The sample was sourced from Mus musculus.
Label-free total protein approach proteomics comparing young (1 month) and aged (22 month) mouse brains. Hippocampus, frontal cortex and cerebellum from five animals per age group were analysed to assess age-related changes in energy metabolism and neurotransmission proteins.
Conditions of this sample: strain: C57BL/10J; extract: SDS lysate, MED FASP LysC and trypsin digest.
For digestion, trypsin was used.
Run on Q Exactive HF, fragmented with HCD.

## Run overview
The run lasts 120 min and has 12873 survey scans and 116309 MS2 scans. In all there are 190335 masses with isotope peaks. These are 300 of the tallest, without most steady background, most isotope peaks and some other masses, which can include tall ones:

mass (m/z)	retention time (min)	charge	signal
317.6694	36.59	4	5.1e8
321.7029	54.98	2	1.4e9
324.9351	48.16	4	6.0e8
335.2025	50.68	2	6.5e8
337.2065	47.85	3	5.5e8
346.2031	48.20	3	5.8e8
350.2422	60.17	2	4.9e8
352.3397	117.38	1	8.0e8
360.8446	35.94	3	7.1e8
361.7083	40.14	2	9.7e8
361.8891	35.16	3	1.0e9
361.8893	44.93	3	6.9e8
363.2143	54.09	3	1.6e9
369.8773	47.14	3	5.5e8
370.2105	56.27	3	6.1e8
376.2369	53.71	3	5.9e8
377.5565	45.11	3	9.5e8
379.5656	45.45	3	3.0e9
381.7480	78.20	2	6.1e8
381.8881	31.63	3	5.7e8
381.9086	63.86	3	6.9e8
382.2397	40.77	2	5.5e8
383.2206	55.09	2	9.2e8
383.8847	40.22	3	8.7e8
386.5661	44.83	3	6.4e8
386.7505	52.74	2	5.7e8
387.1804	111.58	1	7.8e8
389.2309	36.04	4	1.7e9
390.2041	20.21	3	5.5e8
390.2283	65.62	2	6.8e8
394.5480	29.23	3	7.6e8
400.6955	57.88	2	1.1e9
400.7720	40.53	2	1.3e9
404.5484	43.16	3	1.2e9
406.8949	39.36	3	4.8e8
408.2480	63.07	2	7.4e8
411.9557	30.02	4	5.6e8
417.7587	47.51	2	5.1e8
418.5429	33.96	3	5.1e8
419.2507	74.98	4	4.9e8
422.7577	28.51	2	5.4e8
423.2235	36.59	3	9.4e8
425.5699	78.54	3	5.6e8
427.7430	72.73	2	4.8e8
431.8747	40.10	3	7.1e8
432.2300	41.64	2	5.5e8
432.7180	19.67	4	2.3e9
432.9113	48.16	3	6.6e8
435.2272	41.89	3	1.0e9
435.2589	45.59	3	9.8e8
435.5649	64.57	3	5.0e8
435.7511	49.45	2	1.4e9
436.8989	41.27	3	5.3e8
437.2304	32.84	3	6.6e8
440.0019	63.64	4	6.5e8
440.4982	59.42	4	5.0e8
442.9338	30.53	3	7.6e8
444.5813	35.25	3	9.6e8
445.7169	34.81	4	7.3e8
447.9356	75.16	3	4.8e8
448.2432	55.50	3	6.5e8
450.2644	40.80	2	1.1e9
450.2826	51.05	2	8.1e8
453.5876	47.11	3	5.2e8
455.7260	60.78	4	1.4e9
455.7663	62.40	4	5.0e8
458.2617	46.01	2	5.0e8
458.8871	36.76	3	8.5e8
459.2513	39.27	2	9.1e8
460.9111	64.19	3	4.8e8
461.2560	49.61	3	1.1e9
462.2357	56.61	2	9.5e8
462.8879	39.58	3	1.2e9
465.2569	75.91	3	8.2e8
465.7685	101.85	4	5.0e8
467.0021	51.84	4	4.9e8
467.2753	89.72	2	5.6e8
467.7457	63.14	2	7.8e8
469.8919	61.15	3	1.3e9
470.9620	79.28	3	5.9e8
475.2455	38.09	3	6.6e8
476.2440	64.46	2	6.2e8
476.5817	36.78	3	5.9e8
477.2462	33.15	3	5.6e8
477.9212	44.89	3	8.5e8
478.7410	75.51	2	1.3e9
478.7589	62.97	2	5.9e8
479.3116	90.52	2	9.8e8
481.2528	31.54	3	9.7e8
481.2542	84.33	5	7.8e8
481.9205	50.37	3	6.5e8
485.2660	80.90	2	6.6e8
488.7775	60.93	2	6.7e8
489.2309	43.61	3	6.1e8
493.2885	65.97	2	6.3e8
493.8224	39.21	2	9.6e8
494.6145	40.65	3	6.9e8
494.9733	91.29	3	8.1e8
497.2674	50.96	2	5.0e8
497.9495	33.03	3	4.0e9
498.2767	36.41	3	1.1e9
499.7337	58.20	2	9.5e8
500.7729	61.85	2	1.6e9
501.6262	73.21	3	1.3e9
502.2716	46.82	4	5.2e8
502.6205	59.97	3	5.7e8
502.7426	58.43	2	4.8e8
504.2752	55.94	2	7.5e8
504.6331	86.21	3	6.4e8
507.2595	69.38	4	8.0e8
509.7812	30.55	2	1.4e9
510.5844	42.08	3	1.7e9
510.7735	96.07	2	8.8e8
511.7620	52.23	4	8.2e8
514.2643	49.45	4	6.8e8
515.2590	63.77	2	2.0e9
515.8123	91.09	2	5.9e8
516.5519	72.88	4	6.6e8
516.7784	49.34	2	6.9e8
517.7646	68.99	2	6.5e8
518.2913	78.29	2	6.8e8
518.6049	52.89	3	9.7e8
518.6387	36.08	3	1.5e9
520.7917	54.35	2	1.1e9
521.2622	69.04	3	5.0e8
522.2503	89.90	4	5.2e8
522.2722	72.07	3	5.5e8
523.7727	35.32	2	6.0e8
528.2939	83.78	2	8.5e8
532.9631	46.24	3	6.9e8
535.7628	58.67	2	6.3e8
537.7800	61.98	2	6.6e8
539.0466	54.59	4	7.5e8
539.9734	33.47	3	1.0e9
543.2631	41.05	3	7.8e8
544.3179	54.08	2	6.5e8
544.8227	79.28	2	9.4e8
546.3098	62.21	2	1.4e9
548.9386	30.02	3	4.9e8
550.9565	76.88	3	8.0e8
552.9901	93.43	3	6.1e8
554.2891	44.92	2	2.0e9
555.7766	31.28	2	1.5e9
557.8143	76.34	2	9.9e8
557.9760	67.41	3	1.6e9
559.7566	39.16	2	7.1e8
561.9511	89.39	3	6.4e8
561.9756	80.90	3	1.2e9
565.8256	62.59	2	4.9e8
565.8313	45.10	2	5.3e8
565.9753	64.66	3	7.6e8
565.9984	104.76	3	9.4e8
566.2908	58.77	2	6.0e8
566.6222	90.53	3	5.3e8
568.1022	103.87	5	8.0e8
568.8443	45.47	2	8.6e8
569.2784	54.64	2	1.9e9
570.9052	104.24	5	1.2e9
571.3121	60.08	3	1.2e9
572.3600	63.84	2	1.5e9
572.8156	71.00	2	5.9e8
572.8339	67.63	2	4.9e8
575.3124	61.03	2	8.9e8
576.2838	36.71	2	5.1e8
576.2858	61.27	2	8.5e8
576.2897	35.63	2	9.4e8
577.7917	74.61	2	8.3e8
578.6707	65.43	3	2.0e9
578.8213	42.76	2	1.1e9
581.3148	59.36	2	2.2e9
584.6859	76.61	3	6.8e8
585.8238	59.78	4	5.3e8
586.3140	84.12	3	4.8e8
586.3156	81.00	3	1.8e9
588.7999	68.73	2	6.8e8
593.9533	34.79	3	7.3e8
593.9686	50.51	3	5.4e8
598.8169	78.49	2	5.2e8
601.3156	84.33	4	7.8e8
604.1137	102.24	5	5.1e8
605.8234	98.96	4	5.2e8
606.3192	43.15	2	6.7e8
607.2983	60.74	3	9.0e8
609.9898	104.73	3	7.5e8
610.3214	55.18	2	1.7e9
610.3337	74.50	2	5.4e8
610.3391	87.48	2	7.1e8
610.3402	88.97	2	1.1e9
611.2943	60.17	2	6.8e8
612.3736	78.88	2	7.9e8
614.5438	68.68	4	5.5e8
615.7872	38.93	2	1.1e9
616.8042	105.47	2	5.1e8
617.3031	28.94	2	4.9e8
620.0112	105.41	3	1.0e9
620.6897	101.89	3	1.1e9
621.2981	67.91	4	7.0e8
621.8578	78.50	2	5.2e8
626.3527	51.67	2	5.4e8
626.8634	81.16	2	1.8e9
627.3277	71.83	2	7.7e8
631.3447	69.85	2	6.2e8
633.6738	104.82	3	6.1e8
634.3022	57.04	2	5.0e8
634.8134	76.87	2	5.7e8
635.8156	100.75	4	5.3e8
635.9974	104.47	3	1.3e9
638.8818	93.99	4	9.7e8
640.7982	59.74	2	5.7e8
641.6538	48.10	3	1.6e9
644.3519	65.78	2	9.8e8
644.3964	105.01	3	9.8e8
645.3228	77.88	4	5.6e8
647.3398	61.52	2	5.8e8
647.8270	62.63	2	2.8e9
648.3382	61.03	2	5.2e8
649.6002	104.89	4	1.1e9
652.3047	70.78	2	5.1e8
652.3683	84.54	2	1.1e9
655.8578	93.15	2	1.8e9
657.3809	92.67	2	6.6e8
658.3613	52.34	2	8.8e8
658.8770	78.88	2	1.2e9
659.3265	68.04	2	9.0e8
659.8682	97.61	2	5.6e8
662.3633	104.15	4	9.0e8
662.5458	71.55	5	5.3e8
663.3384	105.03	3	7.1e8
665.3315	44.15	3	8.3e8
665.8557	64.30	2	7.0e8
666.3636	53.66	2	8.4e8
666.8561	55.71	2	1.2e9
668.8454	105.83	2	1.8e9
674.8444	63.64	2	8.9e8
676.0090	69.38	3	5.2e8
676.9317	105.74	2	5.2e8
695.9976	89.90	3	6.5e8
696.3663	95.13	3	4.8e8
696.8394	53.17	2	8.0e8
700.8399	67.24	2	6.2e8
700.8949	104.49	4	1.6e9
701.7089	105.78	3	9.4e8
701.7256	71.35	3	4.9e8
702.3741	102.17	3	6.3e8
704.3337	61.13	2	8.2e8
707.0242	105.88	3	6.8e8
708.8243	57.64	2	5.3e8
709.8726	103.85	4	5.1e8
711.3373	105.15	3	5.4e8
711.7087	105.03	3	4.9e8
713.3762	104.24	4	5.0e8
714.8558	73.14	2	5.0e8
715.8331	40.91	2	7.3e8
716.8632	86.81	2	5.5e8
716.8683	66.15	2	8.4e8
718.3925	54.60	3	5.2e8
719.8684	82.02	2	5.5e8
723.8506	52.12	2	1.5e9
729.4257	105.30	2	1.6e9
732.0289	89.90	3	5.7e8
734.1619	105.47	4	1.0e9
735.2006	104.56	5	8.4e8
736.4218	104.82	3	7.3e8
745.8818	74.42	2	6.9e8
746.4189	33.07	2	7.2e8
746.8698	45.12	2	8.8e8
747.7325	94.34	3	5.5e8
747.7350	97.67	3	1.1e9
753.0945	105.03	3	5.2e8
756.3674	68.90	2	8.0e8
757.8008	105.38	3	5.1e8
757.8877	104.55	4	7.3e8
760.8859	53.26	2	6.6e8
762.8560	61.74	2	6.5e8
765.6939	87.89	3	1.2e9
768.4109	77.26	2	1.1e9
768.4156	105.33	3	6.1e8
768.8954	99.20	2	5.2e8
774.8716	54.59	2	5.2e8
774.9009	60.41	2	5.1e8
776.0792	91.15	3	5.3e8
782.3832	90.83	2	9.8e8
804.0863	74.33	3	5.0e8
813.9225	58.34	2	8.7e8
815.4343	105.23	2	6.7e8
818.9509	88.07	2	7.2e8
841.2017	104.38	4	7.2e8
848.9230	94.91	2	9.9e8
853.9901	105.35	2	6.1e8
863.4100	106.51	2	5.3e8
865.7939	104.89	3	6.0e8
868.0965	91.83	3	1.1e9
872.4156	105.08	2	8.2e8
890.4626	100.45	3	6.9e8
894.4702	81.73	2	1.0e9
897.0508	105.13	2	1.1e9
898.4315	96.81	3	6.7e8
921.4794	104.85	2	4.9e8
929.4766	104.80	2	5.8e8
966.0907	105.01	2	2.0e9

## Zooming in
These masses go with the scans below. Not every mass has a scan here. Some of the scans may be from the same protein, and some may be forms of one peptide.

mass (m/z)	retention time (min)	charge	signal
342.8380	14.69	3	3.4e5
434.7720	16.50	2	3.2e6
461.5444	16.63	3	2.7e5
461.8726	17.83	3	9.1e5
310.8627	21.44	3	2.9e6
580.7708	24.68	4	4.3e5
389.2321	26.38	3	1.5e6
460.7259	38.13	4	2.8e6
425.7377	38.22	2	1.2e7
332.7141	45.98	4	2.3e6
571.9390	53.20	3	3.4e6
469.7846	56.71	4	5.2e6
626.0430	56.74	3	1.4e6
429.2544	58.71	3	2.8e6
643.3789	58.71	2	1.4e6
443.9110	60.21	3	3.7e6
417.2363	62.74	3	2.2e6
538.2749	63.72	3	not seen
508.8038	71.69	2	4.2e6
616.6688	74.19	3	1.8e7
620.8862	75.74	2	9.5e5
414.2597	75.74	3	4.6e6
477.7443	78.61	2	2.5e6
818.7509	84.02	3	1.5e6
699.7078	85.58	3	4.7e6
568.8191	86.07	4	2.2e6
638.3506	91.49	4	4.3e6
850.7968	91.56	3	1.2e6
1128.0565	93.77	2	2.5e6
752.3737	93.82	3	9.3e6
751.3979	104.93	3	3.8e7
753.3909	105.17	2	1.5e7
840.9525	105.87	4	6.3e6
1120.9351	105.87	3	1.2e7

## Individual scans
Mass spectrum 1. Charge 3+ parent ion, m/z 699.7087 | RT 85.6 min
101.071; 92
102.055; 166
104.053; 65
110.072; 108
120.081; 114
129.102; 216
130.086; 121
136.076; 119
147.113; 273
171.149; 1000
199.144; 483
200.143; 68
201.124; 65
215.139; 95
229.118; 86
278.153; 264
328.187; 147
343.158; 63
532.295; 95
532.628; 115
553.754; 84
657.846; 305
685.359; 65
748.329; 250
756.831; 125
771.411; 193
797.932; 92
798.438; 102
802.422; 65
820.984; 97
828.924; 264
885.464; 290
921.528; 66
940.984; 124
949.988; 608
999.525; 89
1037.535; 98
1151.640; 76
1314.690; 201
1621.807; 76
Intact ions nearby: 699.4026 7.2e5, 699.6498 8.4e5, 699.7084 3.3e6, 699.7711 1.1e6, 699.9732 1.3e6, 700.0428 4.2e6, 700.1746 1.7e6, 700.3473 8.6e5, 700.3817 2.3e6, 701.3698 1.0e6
First choice: VVELDNIPVRLTPSGNDMK - confident
From: Intermembrane lipid transfer protein VPS13A (Vps13a, Q5H8C4)
Marked peaks: 147.11: y1; 278.15: y2; 748.33: y7; 1314.69: y12; 657.85: y12²⁺; 771.41: y14²⁺; 828.92: y15²⁺; 885.46: y16²⁺; 949.99: y17²⁺; 999.53: y18²⁺; 199.14: b2; 328.19: b3; 129.10: y1-H2O; 130.09: y1-NH3; 940.98: y17-H2O²⁺; 171.15: a2; 201.12: VE-CO internal; 215.14: LT internal; 229.12: VE internal; 102.06: imm E; 104.05: imm M

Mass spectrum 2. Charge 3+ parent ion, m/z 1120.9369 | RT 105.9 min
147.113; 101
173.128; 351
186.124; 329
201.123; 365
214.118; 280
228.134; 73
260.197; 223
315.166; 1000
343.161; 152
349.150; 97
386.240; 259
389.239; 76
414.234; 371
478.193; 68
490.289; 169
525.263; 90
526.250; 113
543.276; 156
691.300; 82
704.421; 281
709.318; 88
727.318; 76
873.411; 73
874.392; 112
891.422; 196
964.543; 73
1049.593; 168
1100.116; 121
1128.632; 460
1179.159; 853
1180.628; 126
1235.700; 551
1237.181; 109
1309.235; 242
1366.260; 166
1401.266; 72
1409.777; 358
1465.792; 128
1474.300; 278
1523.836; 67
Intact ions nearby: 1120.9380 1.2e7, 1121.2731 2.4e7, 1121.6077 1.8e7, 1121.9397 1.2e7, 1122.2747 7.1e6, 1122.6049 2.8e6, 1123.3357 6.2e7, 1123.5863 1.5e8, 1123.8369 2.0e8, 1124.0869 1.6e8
First choice: SLNVESNFITGTGILALVEALRENDTLTEIK - confident
From: Tropomodulin-2 (Tmod2, Q9JKK7)
Marked peaks: 147.11: y1; 260.20: y2; 389.24: y3; 490.29: y4; 704.42: y6; 964.54: y17²⁺; 1049.59: y19²⁺; 1100.12: y20²⁺; 1128.63: y21²⁺; 1179.16: y22²⁺; 1235.70: y23²⁺; 1309.24: y24²⁺; 1366.26: y25²⁺; 1409.78: y26²⁺; 1474.30: y27²⁺; 1523.84: y28²⁺; 201.12: b2; 315.17: b3; 414.23: b4; 543.28: b5; 891.42: b8; 1401.27: y26-NH3²⁺; 1465.79: y27-NH3²⁺; 525.26: b5-H2O; 526.25: b5-NH3; 727.32: b7-NH3; 873.41: b8-H2O; 874.39: b8-NH3; 173.13: a2; 386.24: a4; 186.12: NV-CO internal; 214.12: NV internal; 228.13: LN internal; 343.16: NVE internal; 349.15: SNF internal; 478.19: ESNF internal

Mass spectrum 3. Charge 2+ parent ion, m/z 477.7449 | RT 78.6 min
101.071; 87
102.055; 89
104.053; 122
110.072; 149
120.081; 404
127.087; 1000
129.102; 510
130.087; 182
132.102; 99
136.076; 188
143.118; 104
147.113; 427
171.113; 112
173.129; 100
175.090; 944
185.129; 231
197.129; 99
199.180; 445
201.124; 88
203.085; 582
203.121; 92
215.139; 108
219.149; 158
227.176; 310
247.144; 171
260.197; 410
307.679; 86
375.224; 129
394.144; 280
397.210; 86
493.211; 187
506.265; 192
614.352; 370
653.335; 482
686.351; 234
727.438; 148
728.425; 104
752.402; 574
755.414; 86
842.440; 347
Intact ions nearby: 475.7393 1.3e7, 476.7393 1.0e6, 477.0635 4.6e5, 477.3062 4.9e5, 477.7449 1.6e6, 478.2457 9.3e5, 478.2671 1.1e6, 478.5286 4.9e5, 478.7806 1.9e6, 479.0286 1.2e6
First choice: AMVFMDIK - confident
From: Intermembrane lipid transfer protein VPS13A (Vps13a, Q5H8C4)
Marked peaks: 147.11: y1; 260.20: y2; 375.22: y3; 506.27: y4; 653.34: y5; 752.40: y6; 203.09: b2; 129.10: y1-H2O; 130.09: y1-NH3; 175.09: a2; 219.15: VF-CO internal; 247.14: VF internal; 394.14: FMD internal; 493.21: VFMD internal; 104.05: imm M; 120.08: imm F

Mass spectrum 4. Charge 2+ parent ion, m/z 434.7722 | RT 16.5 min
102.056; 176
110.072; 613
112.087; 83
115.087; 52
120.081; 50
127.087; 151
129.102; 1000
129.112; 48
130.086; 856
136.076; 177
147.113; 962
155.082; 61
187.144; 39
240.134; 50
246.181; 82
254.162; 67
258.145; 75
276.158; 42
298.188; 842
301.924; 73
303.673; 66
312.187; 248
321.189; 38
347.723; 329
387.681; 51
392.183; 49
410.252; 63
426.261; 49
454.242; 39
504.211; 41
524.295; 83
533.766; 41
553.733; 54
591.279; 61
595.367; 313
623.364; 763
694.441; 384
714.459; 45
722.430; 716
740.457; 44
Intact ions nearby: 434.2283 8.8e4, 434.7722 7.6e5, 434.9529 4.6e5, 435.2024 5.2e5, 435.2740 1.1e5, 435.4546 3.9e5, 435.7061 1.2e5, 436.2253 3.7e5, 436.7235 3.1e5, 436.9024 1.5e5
First choice: GPVRNVVK - leaning
From: Tropomodulin-2 (Tmod2, Q9JKK7), if the peptide is right
Marked peaks: 147.11: y1; 246.18: y2; 714.46: y6; 155.08: b2; 410.25: b4; 524.30: b5; 623.36: b6; 312.19: b6²⁺; 722.43: b7; 129.10: y1-H2O; 130.09: y1-NH3; 303.67: b6-NH3²⁺; 127.09: a2; 595.37: a6; 694.44: a7; 426.26: p-NH3²⁺; 112.09: imm R-NH3; 129.11: imm R

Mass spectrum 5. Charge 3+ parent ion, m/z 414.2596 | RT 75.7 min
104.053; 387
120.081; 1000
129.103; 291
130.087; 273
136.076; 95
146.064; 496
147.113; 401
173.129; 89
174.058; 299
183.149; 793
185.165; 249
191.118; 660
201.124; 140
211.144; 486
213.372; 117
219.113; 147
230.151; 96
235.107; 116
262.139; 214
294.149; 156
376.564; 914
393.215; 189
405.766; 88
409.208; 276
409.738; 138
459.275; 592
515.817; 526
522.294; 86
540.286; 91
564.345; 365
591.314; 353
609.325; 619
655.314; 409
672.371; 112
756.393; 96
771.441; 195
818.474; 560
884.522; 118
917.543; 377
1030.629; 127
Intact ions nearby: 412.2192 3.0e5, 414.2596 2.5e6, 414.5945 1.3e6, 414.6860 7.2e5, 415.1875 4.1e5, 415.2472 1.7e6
First choice: LPLVSLRISDK - confident
From: Intermembrane lipid transfer protein VPS13A (Vps13a, Q5H8C4)
Marked peaks: 147.11: y1; 262.14: y2; 818.47: y7; 409.74: y7²⁺; 917.54: y8; 459.28: y8²⁺; 1030.63: y9; 515.82: y9²⁺; 564.35: y10²⁺; 376.56: y10³⁺; 211.14: b2; 129.10: y1-H2O; 130.09: y1-NH3; 183.15: a2

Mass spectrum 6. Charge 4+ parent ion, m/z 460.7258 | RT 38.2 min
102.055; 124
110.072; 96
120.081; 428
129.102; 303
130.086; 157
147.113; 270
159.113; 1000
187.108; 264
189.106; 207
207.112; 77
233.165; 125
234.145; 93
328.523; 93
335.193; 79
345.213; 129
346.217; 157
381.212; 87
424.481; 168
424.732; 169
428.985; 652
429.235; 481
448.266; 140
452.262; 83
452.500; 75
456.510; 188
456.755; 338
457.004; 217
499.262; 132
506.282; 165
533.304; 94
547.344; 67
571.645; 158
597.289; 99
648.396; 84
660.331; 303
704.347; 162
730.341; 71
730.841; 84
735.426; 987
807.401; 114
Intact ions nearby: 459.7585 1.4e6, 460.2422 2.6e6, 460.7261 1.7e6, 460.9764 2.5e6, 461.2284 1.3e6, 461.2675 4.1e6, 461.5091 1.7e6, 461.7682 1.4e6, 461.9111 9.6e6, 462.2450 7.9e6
First choice: FDRVSRLHCESESFK - fairly confident
From: DNA-directed RNA polymerases I, II, and III subunit RPABC3 (Polr2h, Q923G2)
Marked peaks: 147.11: y1; 381.21: y3; 597.29: y5; 506.28: b8²⁺; 730.34: b12²⁺; 129.10: y1-H2O; 130.09: y1-NH3; 429.24: b7-NH3²⁺; 102.06: imm E; 110.07: imm H; 120.08: imm F; 730.84: b12²⁺ M+1

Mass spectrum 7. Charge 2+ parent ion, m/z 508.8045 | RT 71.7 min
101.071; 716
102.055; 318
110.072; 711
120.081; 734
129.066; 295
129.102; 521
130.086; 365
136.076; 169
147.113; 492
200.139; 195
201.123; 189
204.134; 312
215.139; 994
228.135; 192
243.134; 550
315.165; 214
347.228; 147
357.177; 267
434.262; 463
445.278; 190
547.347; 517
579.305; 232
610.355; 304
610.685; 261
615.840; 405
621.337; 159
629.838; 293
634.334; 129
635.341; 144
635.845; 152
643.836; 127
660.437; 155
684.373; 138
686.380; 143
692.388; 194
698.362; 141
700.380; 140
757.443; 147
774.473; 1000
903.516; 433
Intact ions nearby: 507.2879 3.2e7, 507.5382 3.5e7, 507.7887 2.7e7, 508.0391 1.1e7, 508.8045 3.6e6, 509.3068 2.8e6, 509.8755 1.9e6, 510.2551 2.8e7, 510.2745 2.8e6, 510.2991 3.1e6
First choice: LENIISSLK - confident
From: Intermembrane lipid transfer protein VPS13A (Vps13a, Q5H8C4)
Marked peaks: 147.11: y1; 347.23: y3; 434.26: y4; 547.35: y5; 660.44: y6; 774.47: y7; 903.52: y8; 243.13: b2; 357.18: b3; 129.10: y1-H2O; 130.09: y1-NH3; 757.44: y7-NH3; 215.14: a2; 200.14: NI-CO internal; 201.12: IS internal; 228.14: NI internal; 102.06: imm E

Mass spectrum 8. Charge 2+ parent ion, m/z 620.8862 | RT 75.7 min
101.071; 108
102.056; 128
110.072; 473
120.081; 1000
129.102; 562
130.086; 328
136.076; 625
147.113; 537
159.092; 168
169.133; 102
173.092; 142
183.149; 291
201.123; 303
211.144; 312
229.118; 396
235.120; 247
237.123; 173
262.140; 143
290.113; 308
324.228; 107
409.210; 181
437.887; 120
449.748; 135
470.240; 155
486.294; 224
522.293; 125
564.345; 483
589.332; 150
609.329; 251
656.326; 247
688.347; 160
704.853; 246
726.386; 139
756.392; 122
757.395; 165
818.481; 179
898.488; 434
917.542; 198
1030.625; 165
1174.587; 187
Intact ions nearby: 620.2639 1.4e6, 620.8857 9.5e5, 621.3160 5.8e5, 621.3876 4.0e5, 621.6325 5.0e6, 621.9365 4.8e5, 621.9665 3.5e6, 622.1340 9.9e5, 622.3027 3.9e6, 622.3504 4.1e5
Same neutral mass as scan 5, in a different charge state and at about the same time. The peaks in common include that scan's b2, y1, y2, y7, y8, y9 and y10²⁺.
First choice: LPLVSLRISDK - confident
From: Intermembrane lipid transfer protein VPS13A (Vps13a, Q5H8C4)
Marked peaks: 147.11: y1; 262.14: y2; 818.48: y7; 917.54: y8; 1030.63: y9; 564.35: y10²⁺; 211.14: b2; 324.23: b3; 129.10: y1-H2O; 130.09: y1-NH3; 183.15: a2

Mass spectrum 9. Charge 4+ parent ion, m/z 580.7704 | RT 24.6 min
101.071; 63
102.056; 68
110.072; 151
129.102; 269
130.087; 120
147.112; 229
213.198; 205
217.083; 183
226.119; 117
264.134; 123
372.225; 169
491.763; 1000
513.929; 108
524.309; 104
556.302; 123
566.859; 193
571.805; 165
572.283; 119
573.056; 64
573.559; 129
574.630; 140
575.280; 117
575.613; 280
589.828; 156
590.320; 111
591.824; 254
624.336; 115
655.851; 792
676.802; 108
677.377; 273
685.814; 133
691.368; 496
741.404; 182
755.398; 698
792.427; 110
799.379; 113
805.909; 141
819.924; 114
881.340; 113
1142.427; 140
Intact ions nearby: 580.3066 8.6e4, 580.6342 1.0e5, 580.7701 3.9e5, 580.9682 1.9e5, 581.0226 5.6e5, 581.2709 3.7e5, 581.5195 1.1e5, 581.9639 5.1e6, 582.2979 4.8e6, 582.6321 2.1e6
First choice: QARRSPATNPVSSSGGGMSDDDK - tentative
From: Conserved oligomeric Golgi complex subunit 2 (Cog2, Q921L5), if the peptide is right
Marked peaks: 147.11: y1; 881.34: y9; 1142.43: y12; 491.76: b9²⁺; 589.83: b11²⁺; 805.91: b17²⁺; 129.10: y1-H2O; 130.09: y1-NH3; 624.34: b12-H2O²⁺; 101.07: a1

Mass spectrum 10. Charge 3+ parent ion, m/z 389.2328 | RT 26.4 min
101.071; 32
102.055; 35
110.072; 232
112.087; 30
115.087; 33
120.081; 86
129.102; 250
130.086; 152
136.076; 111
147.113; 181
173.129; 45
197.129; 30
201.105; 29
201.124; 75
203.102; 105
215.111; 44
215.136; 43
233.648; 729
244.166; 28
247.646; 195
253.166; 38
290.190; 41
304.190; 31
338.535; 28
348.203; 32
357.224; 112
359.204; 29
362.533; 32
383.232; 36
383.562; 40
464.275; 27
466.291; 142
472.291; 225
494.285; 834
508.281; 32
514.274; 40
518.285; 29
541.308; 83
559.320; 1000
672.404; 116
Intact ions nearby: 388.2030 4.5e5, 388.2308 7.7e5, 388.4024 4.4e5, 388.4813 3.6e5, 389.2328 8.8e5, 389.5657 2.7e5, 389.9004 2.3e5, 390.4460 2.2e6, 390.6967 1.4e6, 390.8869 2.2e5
First choice: IRSHISIRPS - confident
From: Phosphatidylglycerophosphatase and protein-tyrosine phosphatase 1 (Ptpmt1, Q66GT5)
Marked peaks: 203.10: y2; 359.20: y3; 472.29: y4; 559.32: y5; 672.40: y6; 357.22: b3; 494.29: b4; 247.65: b4²⁺; 304.19: b5²⁺; 541.31: y5-H2O; 518.29: y9-NH3²⁺; 253.17: b2-NH3; 466.29: a4; 383.23: p-H2O³⁺; 173.13: IS-CO internal; 201.12: IS internal; 110.07: imm H; 112.09: imm R-NH3

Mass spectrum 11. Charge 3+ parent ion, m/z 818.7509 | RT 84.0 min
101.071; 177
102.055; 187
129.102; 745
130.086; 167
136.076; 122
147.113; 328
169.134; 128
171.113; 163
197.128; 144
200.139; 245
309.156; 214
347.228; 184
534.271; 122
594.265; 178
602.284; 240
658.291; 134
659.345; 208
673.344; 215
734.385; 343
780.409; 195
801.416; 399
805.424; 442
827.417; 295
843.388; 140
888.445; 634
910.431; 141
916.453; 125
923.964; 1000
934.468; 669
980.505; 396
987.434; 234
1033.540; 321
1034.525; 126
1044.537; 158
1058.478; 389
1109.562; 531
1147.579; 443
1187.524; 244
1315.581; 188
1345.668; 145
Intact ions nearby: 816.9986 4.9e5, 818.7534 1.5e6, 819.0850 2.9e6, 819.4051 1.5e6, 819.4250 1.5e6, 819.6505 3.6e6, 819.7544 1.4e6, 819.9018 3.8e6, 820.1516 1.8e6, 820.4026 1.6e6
First choice: AKPVFEEPPNPTNVEASLQQMK - fairly confident
From: Tropomodulin-2 (Tmod2, Q9JKK7)
Marked peaks: 147.11: y1; 534.27: y4; 734.39: y6; 805.42: y7; 934.47: y8; 1033.54: y9; 1147.58: y10; 1345.67: y12; 673.34: y12²⁺; 827.42: y15²⁺; 200.14: b2; 801.42: b7; 1109.56: b10; 129.10: y1-H2O; 130.09: y1-NH3; 916.45: y8-H2O; 169.13: PV-CO internal; 197.13: PV internal; 309.16: PPN internal; 602.28: PVFEE internal; 101.07: imm Q; 102.06: imm E
Further peaks fit a co-eluting peptide: LEERAEDSGAEQLASEIEPSREESWVSIK (4+), giving 347.23: y3; 843.39: b7; 987.43: b9; 1058.48: b10; 1187.52: b11; 1315.58: b12

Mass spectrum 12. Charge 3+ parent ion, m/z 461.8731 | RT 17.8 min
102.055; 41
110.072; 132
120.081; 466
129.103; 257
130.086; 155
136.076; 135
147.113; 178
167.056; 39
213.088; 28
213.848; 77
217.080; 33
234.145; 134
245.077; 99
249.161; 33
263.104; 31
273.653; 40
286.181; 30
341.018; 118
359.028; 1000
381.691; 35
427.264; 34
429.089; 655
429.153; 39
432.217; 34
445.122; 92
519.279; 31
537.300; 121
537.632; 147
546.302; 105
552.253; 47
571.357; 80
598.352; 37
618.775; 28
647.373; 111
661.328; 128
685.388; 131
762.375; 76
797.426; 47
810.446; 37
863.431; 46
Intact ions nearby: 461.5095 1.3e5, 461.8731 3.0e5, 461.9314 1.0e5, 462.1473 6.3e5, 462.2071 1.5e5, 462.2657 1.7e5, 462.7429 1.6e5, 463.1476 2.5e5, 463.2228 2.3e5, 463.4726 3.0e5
First choice: FDEETTN(deam)GEGRK - confident
From: Tropomodulin-2 (Tmod2, Q9JKK7)
Marked peaks: 147.11: y1; 546.30: y5; 273.65: y5²⁺; 661.33: y6; 762.38: y7; 381.69: y7²⁺; 863.43: y8; 432.22: y8²⁺; 618.78: y11²⁺; 263.10: b2; 129.10: y1-H2O; 130.09: y1-NH3; 552.25: y10-H2O²⁺; 102.06: imm E; 120.08: imm F

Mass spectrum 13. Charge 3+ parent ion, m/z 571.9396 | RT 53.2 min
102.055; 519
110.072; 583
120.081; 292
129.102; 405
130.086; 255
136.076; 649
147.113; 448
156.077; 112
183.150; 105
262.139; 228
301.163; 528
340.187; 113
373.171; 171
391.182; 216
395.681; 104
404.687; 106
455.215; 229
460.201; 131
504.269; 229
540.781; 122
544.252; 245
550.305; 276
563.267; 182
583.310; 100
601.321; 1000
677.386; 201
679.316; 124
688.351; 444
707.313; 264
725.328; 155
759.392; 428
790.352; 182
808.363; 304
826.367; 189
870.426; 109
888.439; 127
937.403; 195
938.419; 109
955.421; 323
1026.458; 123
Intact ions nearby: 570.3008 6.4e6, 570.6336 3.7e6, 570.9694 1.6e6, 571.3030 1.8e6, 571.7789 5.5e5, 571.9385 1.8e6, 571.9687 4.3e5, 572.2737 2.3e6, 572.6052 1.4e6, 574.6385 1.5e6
First choice: EFREYTEASPLEDK - confident
From: Intermembrane lipid transfer protein VPS13A (Vps13a, Q5H8C4)
Marked peaks: 147.11: y1; 262.14: y2; 391.18: y3; 504.27: y4; 601.32: y5; 301.16: y5²⁺; 688.35: y6; 759.39: y7; 888.44: y8; 725.33: b5; 826.37: b6; 955.42: b7; 1026.46: b8; 129.10: y1-H2O; 130.09: y1-NH3; 373.17: y3-H2O; 583.31: y5-H2O; 870.43: y8-H2O; 544.25: b4-H2O; 707.31: b5-H2O; 808.36: b6-H2O; 404.69: b6-H2O²⁺; 937.40: b7-H2O; 102.06: a1; 340.19: PLE internal; 455.22: PLED internal; 120.08: imm F; 136.08: imm Y

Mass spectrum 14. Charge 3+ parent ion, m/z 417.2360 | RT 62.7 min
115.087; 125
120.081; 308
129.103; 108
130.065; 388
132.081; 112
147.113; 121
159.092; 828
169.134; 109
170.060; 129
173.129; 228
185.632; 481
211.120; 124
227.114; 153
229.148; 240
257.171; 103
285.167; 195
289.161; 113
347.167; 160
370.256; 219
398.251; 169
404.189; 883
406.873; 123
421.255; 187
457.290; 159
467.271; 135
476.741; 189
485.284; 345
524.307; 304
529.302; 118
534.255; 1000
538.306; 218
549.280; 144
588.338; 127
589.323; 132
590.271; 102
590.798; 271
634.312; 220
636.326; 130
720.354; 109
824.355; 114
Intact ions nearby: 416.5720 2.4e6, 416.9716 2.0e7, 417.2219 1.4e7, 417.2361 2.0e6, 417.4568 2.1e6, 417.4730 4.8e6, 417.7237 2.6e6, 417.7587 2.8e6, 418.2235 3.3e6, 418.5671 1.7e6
First choice: SSRFALDVNIK - fairly confident
From: Intermembrane lipid transfer protein VPS13A (Vps13a, Q5H8C4)
Marked peaks: 147.11: y1; 588.34: y5; 538.31: y9²⁺; 549.28: b5; 129.10: y1-H2O; 529.30: y9-H2O²⁺; 120.08: imm F

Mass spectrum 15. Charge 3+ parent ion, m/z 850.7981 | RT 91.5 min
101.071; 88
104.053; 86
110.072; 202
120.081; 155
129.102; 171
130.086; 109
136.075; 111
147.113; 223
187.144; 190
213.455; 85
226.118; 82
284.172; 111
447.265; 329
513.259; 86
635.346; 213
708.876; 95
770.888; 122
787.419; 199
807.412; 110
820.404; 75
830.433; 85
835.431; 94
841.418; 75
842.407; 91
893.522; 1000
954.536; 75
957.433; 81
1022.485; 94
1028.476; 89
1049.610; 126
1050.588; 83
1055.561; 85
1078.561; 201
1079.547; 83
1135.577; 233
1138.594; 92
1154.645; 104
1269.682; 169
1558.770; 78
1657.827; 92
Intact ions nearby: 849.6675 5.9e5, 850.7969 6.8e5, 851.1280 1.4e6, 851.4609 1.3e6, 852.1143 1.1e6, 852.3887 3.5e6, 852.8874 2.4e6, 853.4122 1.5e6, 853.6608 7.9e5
First choice: AGVEQLRLSTVDMTGVPTLANLHK - fairly confident
From: Phosphatidylglycerophosphatase and protein-tyrosine phosphatase 1 (Ptpmt1, Q66GT5)
Marked peaks: 147.11: y1; 284.17: y2; 893.52: y8; 447.27: y8²⁺; 1049.61: y10; 954.54: b9; 1154.65: b11; 1269.68: b12; 635.35: b12²⁺; 1558.77: b15; 129.10: y1-H2O; 130.09: y1-NH3; 770.89: b15-H2O²⁺; 101.07: a2; 104.05: imm M; 110.07: imm H

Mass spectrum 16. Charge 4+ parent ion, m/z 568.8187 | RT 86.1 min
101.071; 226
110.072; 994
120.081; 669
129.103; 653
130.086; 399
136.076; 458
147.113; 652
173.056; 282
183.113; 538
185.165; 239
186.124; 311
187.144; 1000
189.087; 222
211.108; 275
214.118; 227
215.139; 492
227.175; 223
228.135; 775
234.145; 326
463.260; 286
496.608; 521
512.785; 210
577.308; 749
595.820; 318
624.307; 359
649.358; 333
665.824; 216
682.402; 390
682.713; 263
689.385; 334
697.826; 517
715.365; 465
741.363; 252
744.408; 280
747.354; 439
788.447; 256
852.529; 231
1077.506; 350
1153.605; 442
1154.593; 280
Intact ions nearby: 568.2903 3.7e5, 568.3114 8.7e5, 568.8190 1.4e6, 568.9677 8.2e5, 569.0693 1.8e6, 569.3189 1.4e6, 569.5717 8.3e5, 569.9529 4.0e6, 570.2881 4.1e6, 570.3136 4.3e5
First choice: LNVSTQHILIPMHVNVELSK - fairly confident
From: Intermembrane lipid transfer protein VPS13A (Vps13a, Q5H8C4)
Marked peaks: 147.11: y1; 234.15: y2; 689.39: y6; 788.45: y7; 463.26: y8²⁺; 1153.61: y10; 577.31: y10²⁺; 649.36: y17³⁺; 228.14: b2; 129.10: y1-H2O; 130.09: y1-NH3; 211.11: b2-NH3; 101.07: imm Q; 110.07: imm H

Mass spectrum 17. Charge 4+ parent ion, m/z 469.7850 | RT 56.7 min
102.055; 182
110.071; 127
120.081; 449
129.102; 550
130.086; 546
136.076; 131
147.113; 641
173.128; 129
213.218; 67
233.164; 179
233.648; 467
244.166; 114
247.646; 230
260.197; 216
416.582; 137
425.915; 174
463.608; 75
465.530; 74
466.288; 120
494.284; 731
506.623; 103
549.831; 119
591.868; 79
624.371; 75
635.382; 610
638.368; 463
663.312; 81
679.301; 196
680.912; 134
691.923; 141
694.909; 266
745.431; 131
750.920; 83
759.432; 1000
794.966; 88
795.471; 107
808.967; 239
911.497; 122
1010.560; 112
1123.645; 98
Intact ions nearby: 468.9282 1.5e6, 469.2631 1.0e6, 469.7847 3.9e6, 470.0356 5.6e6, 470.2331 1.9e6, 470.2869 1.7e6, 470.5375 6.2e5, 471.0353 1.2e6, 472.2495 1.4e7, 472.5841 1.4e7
First choice: IRSHISIRPSQLEVLK - confident
From: Phosphatidylglycerophosphatase and protein-tyrosine phosphatase 1 (Ptpmt1, Q66GT5)
Marked peaks: 147.11: y1; 260.20: y2; 591.87: y10²⁺; 635.38: y11²⁺; 691.92: y12²⁺; 494.28: b4; 247.65: b4²⁺; 638.37: b11²⁺; 425.92: b11³⁺; 694.91: b12²⁺; 463.61: b12³⁺; 759.43: b13²⁺; 506.62: b13³⁺; 808.97: b14²⁺; 129.10: y1-H2O; 130.09: y1-NH3; 794.97: y14-H2O²⁺; 750.92: b13-NH3²⁺; 466.29: a4; 465.53: p-NH3⁴⁺; 102.06: imm E; 110.07: imm H; 795.47: y14-H2O²⁺ M+1

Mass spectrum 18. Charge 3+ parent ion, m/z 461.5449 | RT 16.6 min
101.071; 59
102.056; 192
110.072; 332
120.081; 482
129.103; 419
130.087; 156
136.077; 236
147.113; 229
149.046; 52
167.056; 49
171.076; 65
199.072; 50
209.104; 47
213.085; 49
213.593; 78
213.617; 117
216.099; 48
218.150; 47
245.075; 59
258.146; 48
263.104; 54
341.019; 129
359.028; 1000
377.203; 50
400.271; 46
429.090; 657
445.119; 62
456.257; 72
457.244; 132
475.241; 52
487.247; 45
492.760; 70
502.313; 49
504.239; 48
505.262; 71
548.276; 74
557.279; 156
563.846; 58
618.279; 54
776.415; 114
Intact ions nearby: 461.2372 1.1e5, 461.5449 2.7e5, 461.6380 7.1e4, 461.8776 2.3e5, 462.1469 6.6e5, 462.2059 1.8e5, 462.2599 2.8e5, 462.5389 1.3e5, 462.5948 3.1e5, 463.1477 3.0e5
Against scan 12, this peptide measures about 0.98 Da lighter. The peaks in common include that scan's b2 and y1. Shifted by that mass, divided by the ion's charge: that scan's y11²⁺ to 618.28.
First choice: FDEETTNGEGRK - fairly confident
From: Tropomodulin-2 (Tmod2, Q9JKK7)
Marked peaks: 147.11: y1; 618.28: y11²⁺; 263.10: b2; 129.10: y1-H2O; 130.09: y1-NH3; 487.25: y9-H2O²⁺; 102.06: imm E; 120.08: imm F

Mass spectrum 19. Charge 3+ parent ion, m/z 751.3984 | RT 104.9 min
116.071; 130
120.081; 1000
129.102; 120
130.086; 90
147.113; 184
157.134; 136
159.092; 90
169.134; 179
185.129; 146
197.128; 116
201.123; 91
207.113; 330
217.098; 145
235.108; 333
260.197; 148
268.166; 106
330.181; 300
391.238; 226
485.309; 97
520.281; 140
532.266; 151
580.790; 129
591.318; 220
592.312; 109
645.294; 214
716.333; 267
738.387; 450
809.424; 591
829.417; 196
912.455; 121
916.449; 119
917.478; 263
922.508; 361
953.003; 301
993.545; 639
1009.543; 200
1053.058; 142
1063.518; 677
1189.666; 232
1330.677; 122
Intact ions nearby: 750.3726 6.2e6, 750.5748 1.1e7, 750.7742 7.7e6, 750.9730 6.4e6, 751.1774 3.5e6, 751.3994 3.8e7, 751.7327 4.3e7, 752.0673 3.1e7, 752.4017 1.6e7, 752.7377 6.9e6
First choice: FSLAATRSNDPVALAFAEMLK - confident
From: Tropomodulin-2 (Tmod2, Q9JKK7)
Marked peaks: 147.11: y1; 260.20: y2; 391.24: y3; 520.28: y4; 738.39: y6; 809.42: y7; 922.51: y8; 993.55: y9; 1189.67: y11; 917.48: y17²⁺; 953.00: y18²⁺; 1009.54: y19²⁺; 1053.06: y20²⁺; 235.11: b2; 591.32: b6; 1063.52: b10; 532.27: b10²⁺; 580.79: b11²⁺; 1330.68: b13; 129.10: y1-H2O; 130.09: y1-NH3; 217.10: b2-H2O; 330.18: b3-H2O; 207.11: a2; 157.13: LA-CO internal; 169.13: PV-CO internal; 185.13: LA internal; 197.13: PV internal; 201.12: SL internal; 268.17: PVA internal; 120.08: imm F

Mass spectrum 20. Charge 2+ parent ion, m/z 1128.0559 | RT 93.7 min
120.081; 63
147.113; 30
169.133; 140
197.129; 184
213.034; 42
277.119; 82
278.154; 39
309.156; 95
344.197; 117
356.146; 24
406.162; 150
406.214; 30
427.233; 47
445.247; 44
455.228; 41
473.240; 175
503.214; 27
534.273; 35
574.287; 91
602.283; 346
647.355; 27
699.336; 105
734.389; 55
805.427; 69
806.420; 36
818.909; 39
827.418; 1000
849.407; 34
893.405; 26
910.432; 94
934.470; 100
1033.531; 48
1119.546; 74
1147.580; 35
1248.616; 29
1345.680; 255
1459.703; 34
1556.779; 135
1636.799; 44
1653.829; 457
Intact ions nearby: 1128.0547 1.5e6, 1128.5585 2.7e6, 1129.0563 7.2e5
Relative to scan 11, this peptide measures about 199.13 Da lighter. The peaks in common include that scan's y4, y6, y7, y8, y9, y10, y12 and y15²⁺. Shifted by that mass: that scan's b7 to 602.28 (b5 here), b10 to 910.43 (b8 here).
First choice: PVFEEPPNPTNVEASLQQMK - confident
From: Tropomodulin-2 (Tmod2, Q9JKK7)
Marked peaks: 147.11: y1; 278.15: y2; 406.21: y3; 534.27: y4; 647.36: y5; 734.39: y6; 805.43: y7; 934.47: y8; 1033.53: y9; 1147.58: y10; 1248.62: y11; 1345.68: y12; 1556.78: y14; 1653.83: y15; 827.42: y15²⁺; 197.13: b2; 344.20: b3; 473.24: b4; 602.28: b5; 699.34: b6; 910.43: b8; 1636.80: y15-NH3; 818.91: y15-NH3²⁺; 455.23: b4-H2O; 893.41: b8-NH3; 169.13: a2; 445.25: a4; 574.29: a5; 1119.55: p-NH3²⁺; 277.12: FE internal; 309.16: PPN internal; 356.15: EEP internal; 406.16: FEE internal; 503.21: FEEP internal; 120.08: imm F

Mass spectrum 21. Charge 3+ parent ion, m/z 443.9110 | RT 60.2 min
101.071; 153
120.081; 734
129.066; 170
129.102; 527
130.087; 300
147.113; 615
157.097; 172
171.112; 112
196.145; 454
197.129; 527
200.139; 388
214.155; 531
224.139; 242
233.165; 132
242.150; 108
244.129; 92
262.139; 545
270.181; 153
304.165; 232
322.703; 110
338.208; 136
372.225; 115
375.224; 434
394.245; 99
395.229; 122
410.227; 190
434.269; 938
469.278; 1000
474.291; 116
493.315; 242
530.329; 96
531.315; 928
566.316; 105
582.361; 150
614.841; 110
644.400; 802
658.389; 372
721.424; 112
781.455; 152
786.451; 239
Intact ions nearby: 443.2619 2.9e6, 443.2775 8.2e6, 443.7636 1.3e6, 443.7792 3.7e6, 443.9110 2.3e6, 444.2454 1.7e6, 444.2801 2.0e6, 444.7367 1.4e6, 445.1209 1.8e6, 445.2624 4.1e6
First choice: TPEDARWILTK - leaning
From: Intermembrane lipid transfer protein VPS13A (Vps13a, Q5H8C4), if the peptide is right
Marked peaks: 147.11: y1; 566.32: y9²⁺; 614.84: y10²⁺; 410.23: y10³⁺; 129.10: y1-H2O; 130.09: y1-NH3; 171.11: a2
Further peaks fit a co-eluting peptide: VGFLPPAGK (2+), giving 157.10: b2; 304.17: b3; 372.23: y4; 469.28: y5; 582.36: y6; 786.45: y8

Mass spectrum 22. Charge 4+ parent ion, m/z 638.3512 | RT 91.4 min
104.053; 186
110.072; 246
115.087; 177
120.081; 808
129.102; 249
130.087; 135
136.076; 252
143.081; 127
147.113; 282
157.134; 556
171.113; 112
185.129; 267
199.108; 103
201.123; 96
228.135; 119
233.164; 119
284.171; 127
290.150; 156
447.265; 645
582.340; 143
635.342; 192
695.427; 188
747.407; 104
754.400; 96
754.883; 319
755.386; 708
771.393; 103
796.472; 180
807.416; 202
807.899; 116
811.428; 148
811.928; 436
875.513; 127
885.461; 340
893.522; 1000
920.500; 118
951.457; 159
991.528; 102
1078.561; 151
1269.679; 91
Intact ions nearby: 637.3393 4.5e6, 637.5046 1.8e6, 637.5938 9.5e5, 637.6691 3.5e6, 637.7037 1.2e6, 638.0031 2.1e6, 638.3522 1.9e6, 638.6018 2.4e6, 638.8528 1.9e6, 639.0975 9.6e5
The same neutral mass as scan 15, in a different charge state and at about the same time. Shared peaks include scan 15's b12, b12²⁺, y1, y2, y8 and y8²⁺.
First choice: AGVEQLRLSTVDMTGVPTLANLHK - fairly confident
From: Phosphatidylglycerophosphatase and protein-tyrosine phosphatase 1 (Ptpmt1, Q66GT5)
Marked peaks: 147.11: y1; 284.17: y2; 582.34: y5; 695.43: y6; 796.47: y7; 893.52: y8; 447.27: y8²⁺; 228.14: b3; 1269.68: b12; 635.34: b12²⁺; 129.10: y1-H2O; 130.09: y1-NH3; 875.51: y8-H2O; 771.39: b15-NH3²⁺; 104.05: imm M; 110.07: imm H

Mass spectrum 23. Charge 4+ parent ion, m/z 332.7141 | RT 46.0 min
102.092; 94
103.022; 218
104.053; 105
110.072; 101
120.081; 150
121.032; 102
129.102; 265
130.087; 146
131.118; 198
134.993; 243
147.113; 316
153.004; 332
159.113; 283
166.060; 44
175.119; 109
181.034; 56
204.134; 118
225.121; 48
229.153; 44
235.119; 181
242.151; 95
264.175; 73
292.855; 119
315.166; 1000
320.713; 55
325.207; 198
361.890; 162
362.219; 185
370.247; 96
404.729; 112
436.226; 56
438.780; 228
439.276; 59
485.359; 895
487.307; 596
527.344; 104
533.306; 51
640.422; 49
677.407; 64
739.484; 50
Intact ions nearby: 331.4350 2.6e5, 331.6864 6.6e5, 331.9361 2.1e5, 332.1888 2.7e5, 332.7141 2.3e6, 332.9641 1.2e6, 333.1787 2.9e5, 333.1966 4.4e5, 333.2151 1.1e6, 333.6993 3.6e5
First choice: ILQPHVIPVRR - confident
From: Intermembrane lipid transfer protein VPS13A (Vps13a, Q5H8C4)
Marked peaks: 175.12: y1; 527.34: y4; 264.18: y4²⁺; 640.42: y5; 320.71: y5²⁺; 370.25: y6²⁺; 438.78: y7²⁺; 292.86: y7³⁺; 487.31: y8²⁺; 325.21: y8³⁺; 110.07: imm H

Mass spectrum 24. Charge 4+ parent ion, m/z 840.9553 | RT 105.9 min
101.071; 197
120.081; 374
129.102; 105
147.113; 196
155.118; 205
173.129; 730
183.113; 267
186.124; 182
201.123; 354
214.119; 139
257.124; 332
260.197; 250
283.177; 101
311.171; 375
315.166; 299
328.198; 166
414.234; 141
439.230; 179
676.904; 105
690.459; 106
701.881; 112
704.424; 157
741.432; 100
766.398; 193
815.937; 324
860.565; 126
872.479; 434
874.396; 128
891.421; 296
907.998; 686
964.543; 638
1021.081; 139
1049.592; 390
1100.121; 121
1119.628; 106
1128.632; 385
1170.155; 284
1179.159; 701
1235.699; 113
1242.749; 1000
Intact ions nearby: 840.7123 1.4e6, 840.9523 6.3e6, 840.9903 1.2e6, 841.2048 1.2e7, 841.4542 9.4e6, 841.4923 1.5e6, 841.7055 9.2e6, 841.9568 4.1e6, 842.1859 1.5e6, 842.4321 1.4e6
Same neutral mass as scan 2, in a different charge state and at about the same time. Recurring here: that scan's y2, y6, y17²⁺, y19²⁺, y20²⁺, y21²⁺, y22²⁺ and y23²⁺.
First choice: SLNVESNFITGTGILALVEALRENDTLTEIK - confident
From: Tropomodulin-2 (Tmod2, Q9JKK7)
Marked peaks: 147.11: y1; 260.20: y2; 704.42: y6; 701.88: y12²⁺; 766.40: y13²⁺; 815.94: y14²⁺; 872.48: y15²⁺; 908.00: y16²⁺; 964.54: y17²⁺; 1021.08: y18²⁺; 1049.59: y19²⁺; 1100.12: y20²⁺; 1128.63: y21²⁺; 1179.16: y22²⁺; 1235.70: y23²⁺; 201.12: b2; 315.17: b3; 414.23: b4; 891.42: b8; 129.10: y1-H2O; 1119.63: y21-H2O²⁺; 1170.16: y22-H2O²⁺; 183.11: b2-H2O; 874.40: b8-NH3; 173.13: a2; 186.12: NV-CO internal; 214.12: NV internal; 120.08: imm F

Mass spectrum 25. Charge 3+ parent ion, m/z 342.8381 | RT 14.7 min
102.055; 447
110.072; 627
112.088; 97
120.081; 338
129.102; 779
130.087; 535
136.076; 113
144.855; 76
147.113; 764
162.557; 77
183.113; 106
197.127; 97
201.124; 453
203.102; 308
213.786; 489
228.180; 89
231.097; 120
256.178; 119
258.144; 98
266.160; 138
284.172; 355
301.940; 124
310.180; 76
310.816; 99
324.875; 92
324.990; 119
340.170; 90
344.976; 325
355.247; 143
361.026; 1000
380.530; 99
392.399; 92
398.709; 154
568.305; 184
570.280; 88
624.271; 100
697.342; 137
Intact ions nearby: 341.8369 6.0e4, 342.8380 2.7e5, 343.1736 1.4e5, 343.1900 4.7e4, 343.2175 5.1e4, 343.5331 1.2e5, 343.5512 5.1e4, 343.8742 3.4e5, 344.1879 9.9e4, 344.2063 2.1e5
First choice: TEVEHFHK - fairly confident
From: Intermembrane lipid transfer protein VPS13A (Vps13a, Q5H8C4)
Marked peaks: 147.11: y1; 284.17: y2; 568.31: y4; 697.34: y5; 398.71: y6²⁺; 231.10: b2; 129.10: y1-H2O; 130.09: y1-NH3; 266.16: y2-H2O; 340.17: y5-H2O²⁺; 203.10: a2; 102.06: imm E; 110.07: imm H; 120.08: imm F

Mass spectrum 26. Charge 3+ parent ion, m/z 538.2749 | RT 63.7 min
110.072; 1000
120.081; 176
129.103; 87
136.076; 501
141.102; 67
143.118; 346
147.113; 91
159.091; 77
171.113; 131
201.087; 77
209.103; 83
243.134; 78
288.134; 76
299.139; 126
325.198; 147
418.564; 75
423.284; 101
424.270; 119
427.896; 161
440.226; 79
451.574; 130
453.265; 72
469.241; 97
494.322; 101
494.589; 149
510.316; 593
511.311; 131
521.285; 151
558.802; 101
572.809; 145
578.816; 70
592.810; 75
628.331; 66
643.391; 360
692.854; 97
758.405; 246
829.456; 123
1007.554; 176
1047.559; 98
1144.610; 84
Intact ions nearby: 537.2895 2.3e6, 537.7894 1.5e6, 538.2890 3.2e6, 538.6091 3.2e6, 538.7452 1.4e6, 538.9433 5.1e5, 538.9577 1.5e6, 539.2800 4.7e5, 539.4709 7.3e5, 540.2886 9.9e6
First choice: AVYYTWADPVGSRK - fairly confident
From: Intermembrane lipid transfer protein VPS13A (Vps13a, Q5H8C4)
Marked peaks: 147.11: y1; 643.39: y6; 829.46: y8; 171.11: b2; 129.10: y1-H2O; 143.12: a2; 136.08: imm Y; 159.09: imm W

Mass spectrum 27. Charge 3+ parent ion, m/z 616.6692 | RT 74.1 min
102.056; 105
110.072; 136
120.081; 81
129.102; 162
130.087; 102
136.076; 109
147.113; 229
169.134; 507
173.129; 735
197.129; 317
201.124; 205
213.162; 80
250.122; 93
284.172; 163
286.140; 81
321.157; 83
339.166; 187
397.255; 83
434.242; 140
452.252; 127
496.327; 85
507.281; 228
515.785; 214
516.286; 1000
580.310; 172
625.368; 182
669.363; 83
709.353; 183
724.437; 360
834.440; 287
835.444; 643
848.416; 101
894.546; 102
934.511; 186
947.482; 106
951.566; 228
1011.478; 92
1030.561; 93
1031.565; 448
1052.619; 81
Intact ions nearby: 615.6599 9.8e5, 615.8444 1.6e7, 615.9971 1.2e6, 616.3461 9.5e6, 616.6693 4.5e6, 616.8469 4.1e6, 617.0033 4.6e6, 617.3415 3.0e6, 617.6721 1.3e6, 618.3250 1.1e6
First choice: no reliable match

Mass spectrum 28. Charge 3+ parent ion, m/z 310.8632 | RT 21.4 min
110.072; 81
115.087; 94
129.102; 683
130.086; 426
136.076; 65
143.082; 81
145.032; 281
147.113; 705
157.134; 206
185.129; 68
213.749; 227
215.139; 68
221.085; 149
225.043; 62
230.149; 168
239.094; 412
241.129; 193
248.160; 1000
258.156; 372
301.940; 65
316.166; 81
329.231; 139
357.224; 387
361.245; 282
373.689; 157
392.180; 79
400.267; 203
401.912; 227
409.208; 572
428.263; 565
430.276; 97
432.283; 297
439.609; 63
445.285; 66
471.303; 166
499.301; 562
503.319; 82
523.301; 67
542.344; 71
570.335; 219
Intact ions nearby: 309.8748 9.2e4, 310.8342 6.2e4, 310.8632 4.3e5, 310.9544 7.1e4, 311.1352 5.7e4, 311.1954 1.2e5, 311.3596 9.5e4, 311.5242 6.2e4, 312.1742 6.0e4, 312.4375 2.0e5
First choice: TRVAAAITK - confident
From: Tropomodulin-2 (Tmod2, Q9JKK7)
Marked peaks: 147.11: y1; 248.16: y2; 361.25: y3; 432.28: y4; 503.32: y5; 258.16: b2; 357.22: b3; 428.26: b4; 499.30: b5; 570.34: b6; 129.10: y1-H2O; 130.09: y1-NH3; 230.15: y2-H2O; 241.13: b2-NH3; 329.23: a3; 400.27: a4; 471.30: a5; 542.34: a6; 115.09: AA-CO internal; 143.08: AA internal; 157.13: AI-CO internal; 185.13: AI internal; 215.14: IT internal

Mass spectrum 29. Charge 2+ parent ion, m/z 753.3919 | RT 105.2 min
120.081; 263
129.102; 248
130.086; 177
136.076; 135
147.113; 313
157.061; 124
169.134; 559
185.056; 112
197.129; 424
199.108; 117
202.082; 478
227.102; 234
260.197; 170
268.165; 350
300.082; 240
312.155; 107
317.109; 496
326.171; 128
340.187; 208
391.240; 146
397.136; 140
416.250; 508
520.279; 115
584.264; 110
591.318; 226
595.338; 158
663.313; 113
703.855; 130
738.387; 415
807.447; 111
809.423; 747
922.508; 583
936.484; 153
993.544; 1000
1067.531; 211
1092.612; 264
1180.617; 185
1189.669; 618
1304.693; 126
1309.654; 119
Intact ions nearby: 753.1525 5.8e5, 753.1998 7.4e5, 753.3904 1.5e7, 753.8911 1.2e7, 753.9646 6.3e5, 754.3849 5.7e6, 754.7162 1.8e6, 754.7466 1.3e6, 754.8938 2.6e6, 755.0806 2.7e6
Compared with scan 19, the neutral mass is about 746.40 Da lighter. The peaks in common include that scan's y2, y3, y4, y6, y7, y8, y9 and y11. Shifted by that mass: scan 19's b10 to 317.11 (b3 here), b13 to 584.26 (b6 here).
First choice: SNDPVALAFAEMLK - confident
From: Tropomodulin-2 (Tmod2, Q9JKK7)
Marked peaks: 147.11: y1; 260.20: y2; 391.24: y3; 520.28: y4; 591.32: y5; 738.39: y6; 809.42: y7; 922.51: y8; 993.54: y9; 1092.61: y10; 1189.67: y11; 595.34: y11²⁺; 1304.69: y12; 202.08: b2; 317.11: b3; 584.26: b6; 129.10: y1-H2O; 130.09: y1-NH3; 185.06: b2-NH3; 300.08: b3-NH3; 397.14: b4-NH3; 169.13: PV-CO internal; 197.13: PV internal; 268.17: PVA internal; 312.16: DPV internal; 120.08: imm F

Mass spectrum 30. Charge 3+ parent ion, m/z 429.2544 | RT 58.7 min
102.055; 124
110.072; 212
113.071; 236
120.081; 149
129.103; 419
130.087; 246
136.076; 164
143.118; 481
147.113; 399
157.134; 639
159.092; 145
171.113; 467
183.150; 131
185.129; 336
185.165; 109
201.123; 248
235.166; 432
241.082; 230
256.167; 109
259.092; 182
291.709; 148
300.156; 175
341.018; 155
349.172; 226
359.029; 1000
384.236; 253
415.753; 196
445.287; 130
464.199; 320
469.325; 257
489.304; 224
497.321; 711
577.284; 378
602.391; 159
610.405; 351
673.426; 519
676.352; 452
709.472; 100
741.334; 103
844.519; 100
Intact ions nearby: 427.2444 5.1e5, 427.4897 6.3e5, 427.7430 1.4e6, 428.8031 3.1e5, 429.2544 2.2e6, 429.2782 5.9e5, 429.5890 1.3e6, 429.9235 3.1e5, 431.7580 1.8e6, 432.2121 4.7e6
First choice: LRNIIVLDSDK - confident
From: Intermembrane lipid transfer protein VPS13A (Vps13a, Q5H8C4)
Marked peaks: 147.11: y1; 349.17: y3; 464.20: y4; 577.28: y5; 676.35: y6; 384.24: b3; 497.32: b4; 610.41: b5; 709.47: b6; 129.10: y1-H2O; 130.09: y1-NH3; 469.33: a4

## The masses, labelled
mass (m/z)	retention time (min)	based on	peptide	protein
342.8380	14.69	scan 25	TEVEHFHK	Vps13a
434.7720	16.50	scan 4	GPVRNVVK (uncertain)	Tmod2, if the peptide is right
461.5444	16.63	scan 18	FDEETTNGEGRK	Tmod2
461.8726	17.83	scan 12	FDEETTN(deam)GEGRK	Tmod2
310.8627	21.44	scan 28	TRVAAAITK	Tmod2
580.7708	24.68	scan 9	QARRSPATNPVSSSGGGMSDDDK (uncertain)	Cog2, if the peptide is right
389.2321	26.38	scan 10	IRSHISIRPS	Ptpmt1
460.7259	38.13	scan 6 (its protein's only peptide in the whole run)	FDRVSRLHCESESFK	Polr2h (rests on one peptide)
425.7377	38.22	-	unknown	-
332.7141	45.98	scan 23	ILQPHVIPVRR	Vps13a
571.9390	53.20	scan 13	EFREYTEASPLEDK	Vps13a
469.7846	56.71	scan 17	IRSHISIRPSQLEVLK	Ptpmt1
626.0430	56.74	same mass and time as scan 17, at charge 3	IRSHISIRPSQLEVLK	Ptpmt1
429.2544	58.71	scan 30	LRNIIVLDSDK	Vps13a
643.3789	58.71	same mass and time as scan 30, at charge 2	LRNIIVLDSDK	Vps13a
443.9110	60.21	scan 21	TPEDARWILTK (uncertain)	Vps13a, if the peptide is right
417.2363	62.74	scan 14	SSRFALDVNIK	Vps13a
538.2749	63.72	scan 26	AVYYTWADPVGSRK	Vps13a
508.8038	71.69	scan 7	LENIISSLK	Vps13a
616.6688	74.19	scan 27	unknown	-
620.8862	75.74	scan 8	LPLVSLRISDK	Vps13a
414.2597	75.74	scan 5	LPLVSLRISDK	Vps13a
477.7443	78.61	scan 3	AMVFMDIK	Vps13a
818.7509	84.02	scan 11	AKPVFEEPPNPTNVEASLQQMK	Tmod2
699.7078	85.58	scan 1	VVELDNIPVRLTPSGNDMK	Vps13a
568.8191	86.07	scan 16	LNVSTQHILIPMHVNVELSK	Vps13a
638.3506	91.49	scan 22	AGVEQLRLSTVDMTGVPTLANLHK	Ptpmt1
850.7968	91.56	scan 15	AGVEQLRLSTVDMTGVPTLANLHK	Ptpmt1
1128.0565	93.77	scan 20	PVFEEPPNPTNVEASLQQMK	Tmod2
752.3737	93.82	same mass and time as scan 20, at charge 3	PVFEEPPNPTNVEASLQQMK	Tmod2
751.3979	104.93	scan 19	FSLAATRSNDPVALAFAEMLK	Tmod2
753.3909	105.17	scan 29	SNDPVALAFAEMLK	Tmod2
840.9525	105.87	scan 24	SLNVESNFITGTGILALVEALRENDTLTEIK	Tmod2
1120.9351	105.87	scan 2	SLNVESNFITGTGILALVEALRENDTLTEIK	Tmod2

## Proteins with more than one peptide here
- Scans 1, 3, 5, 7, 8, 13, 14, 16, 23, 25, 26 and 30: 11 peptides of Intermembrane lipid transfer protein VPS13A (Vps13a, Q5H8C4). These scans cover residues 731-758, 768-778, 1093-1103, 1200-1210, 1426-1434, 2437-2450, 2573-2616 and 2728-2735 of its 3166 residues. Scan 21 may belong here too.
- Scans 2, 11, 12, 18, 19, 20, 24, 28 and 29: 7 peptides of Tropomodulin-2 (Tmod2, Q9JKK7). These scans cover residues 149-160, 172-193, 231-251, 258-288 and 328-336 of its 351 residues. Scan 4 may belong here too.
- Scans 10, 15, 17 and 22: 3 peptides of Phosphatidylglycerophosphatase and protein-tyrosine phosphatase 1 (Ptpmt1, Q66GT5). These scans cover residues 90-113 and 165-180 of its 193 residues.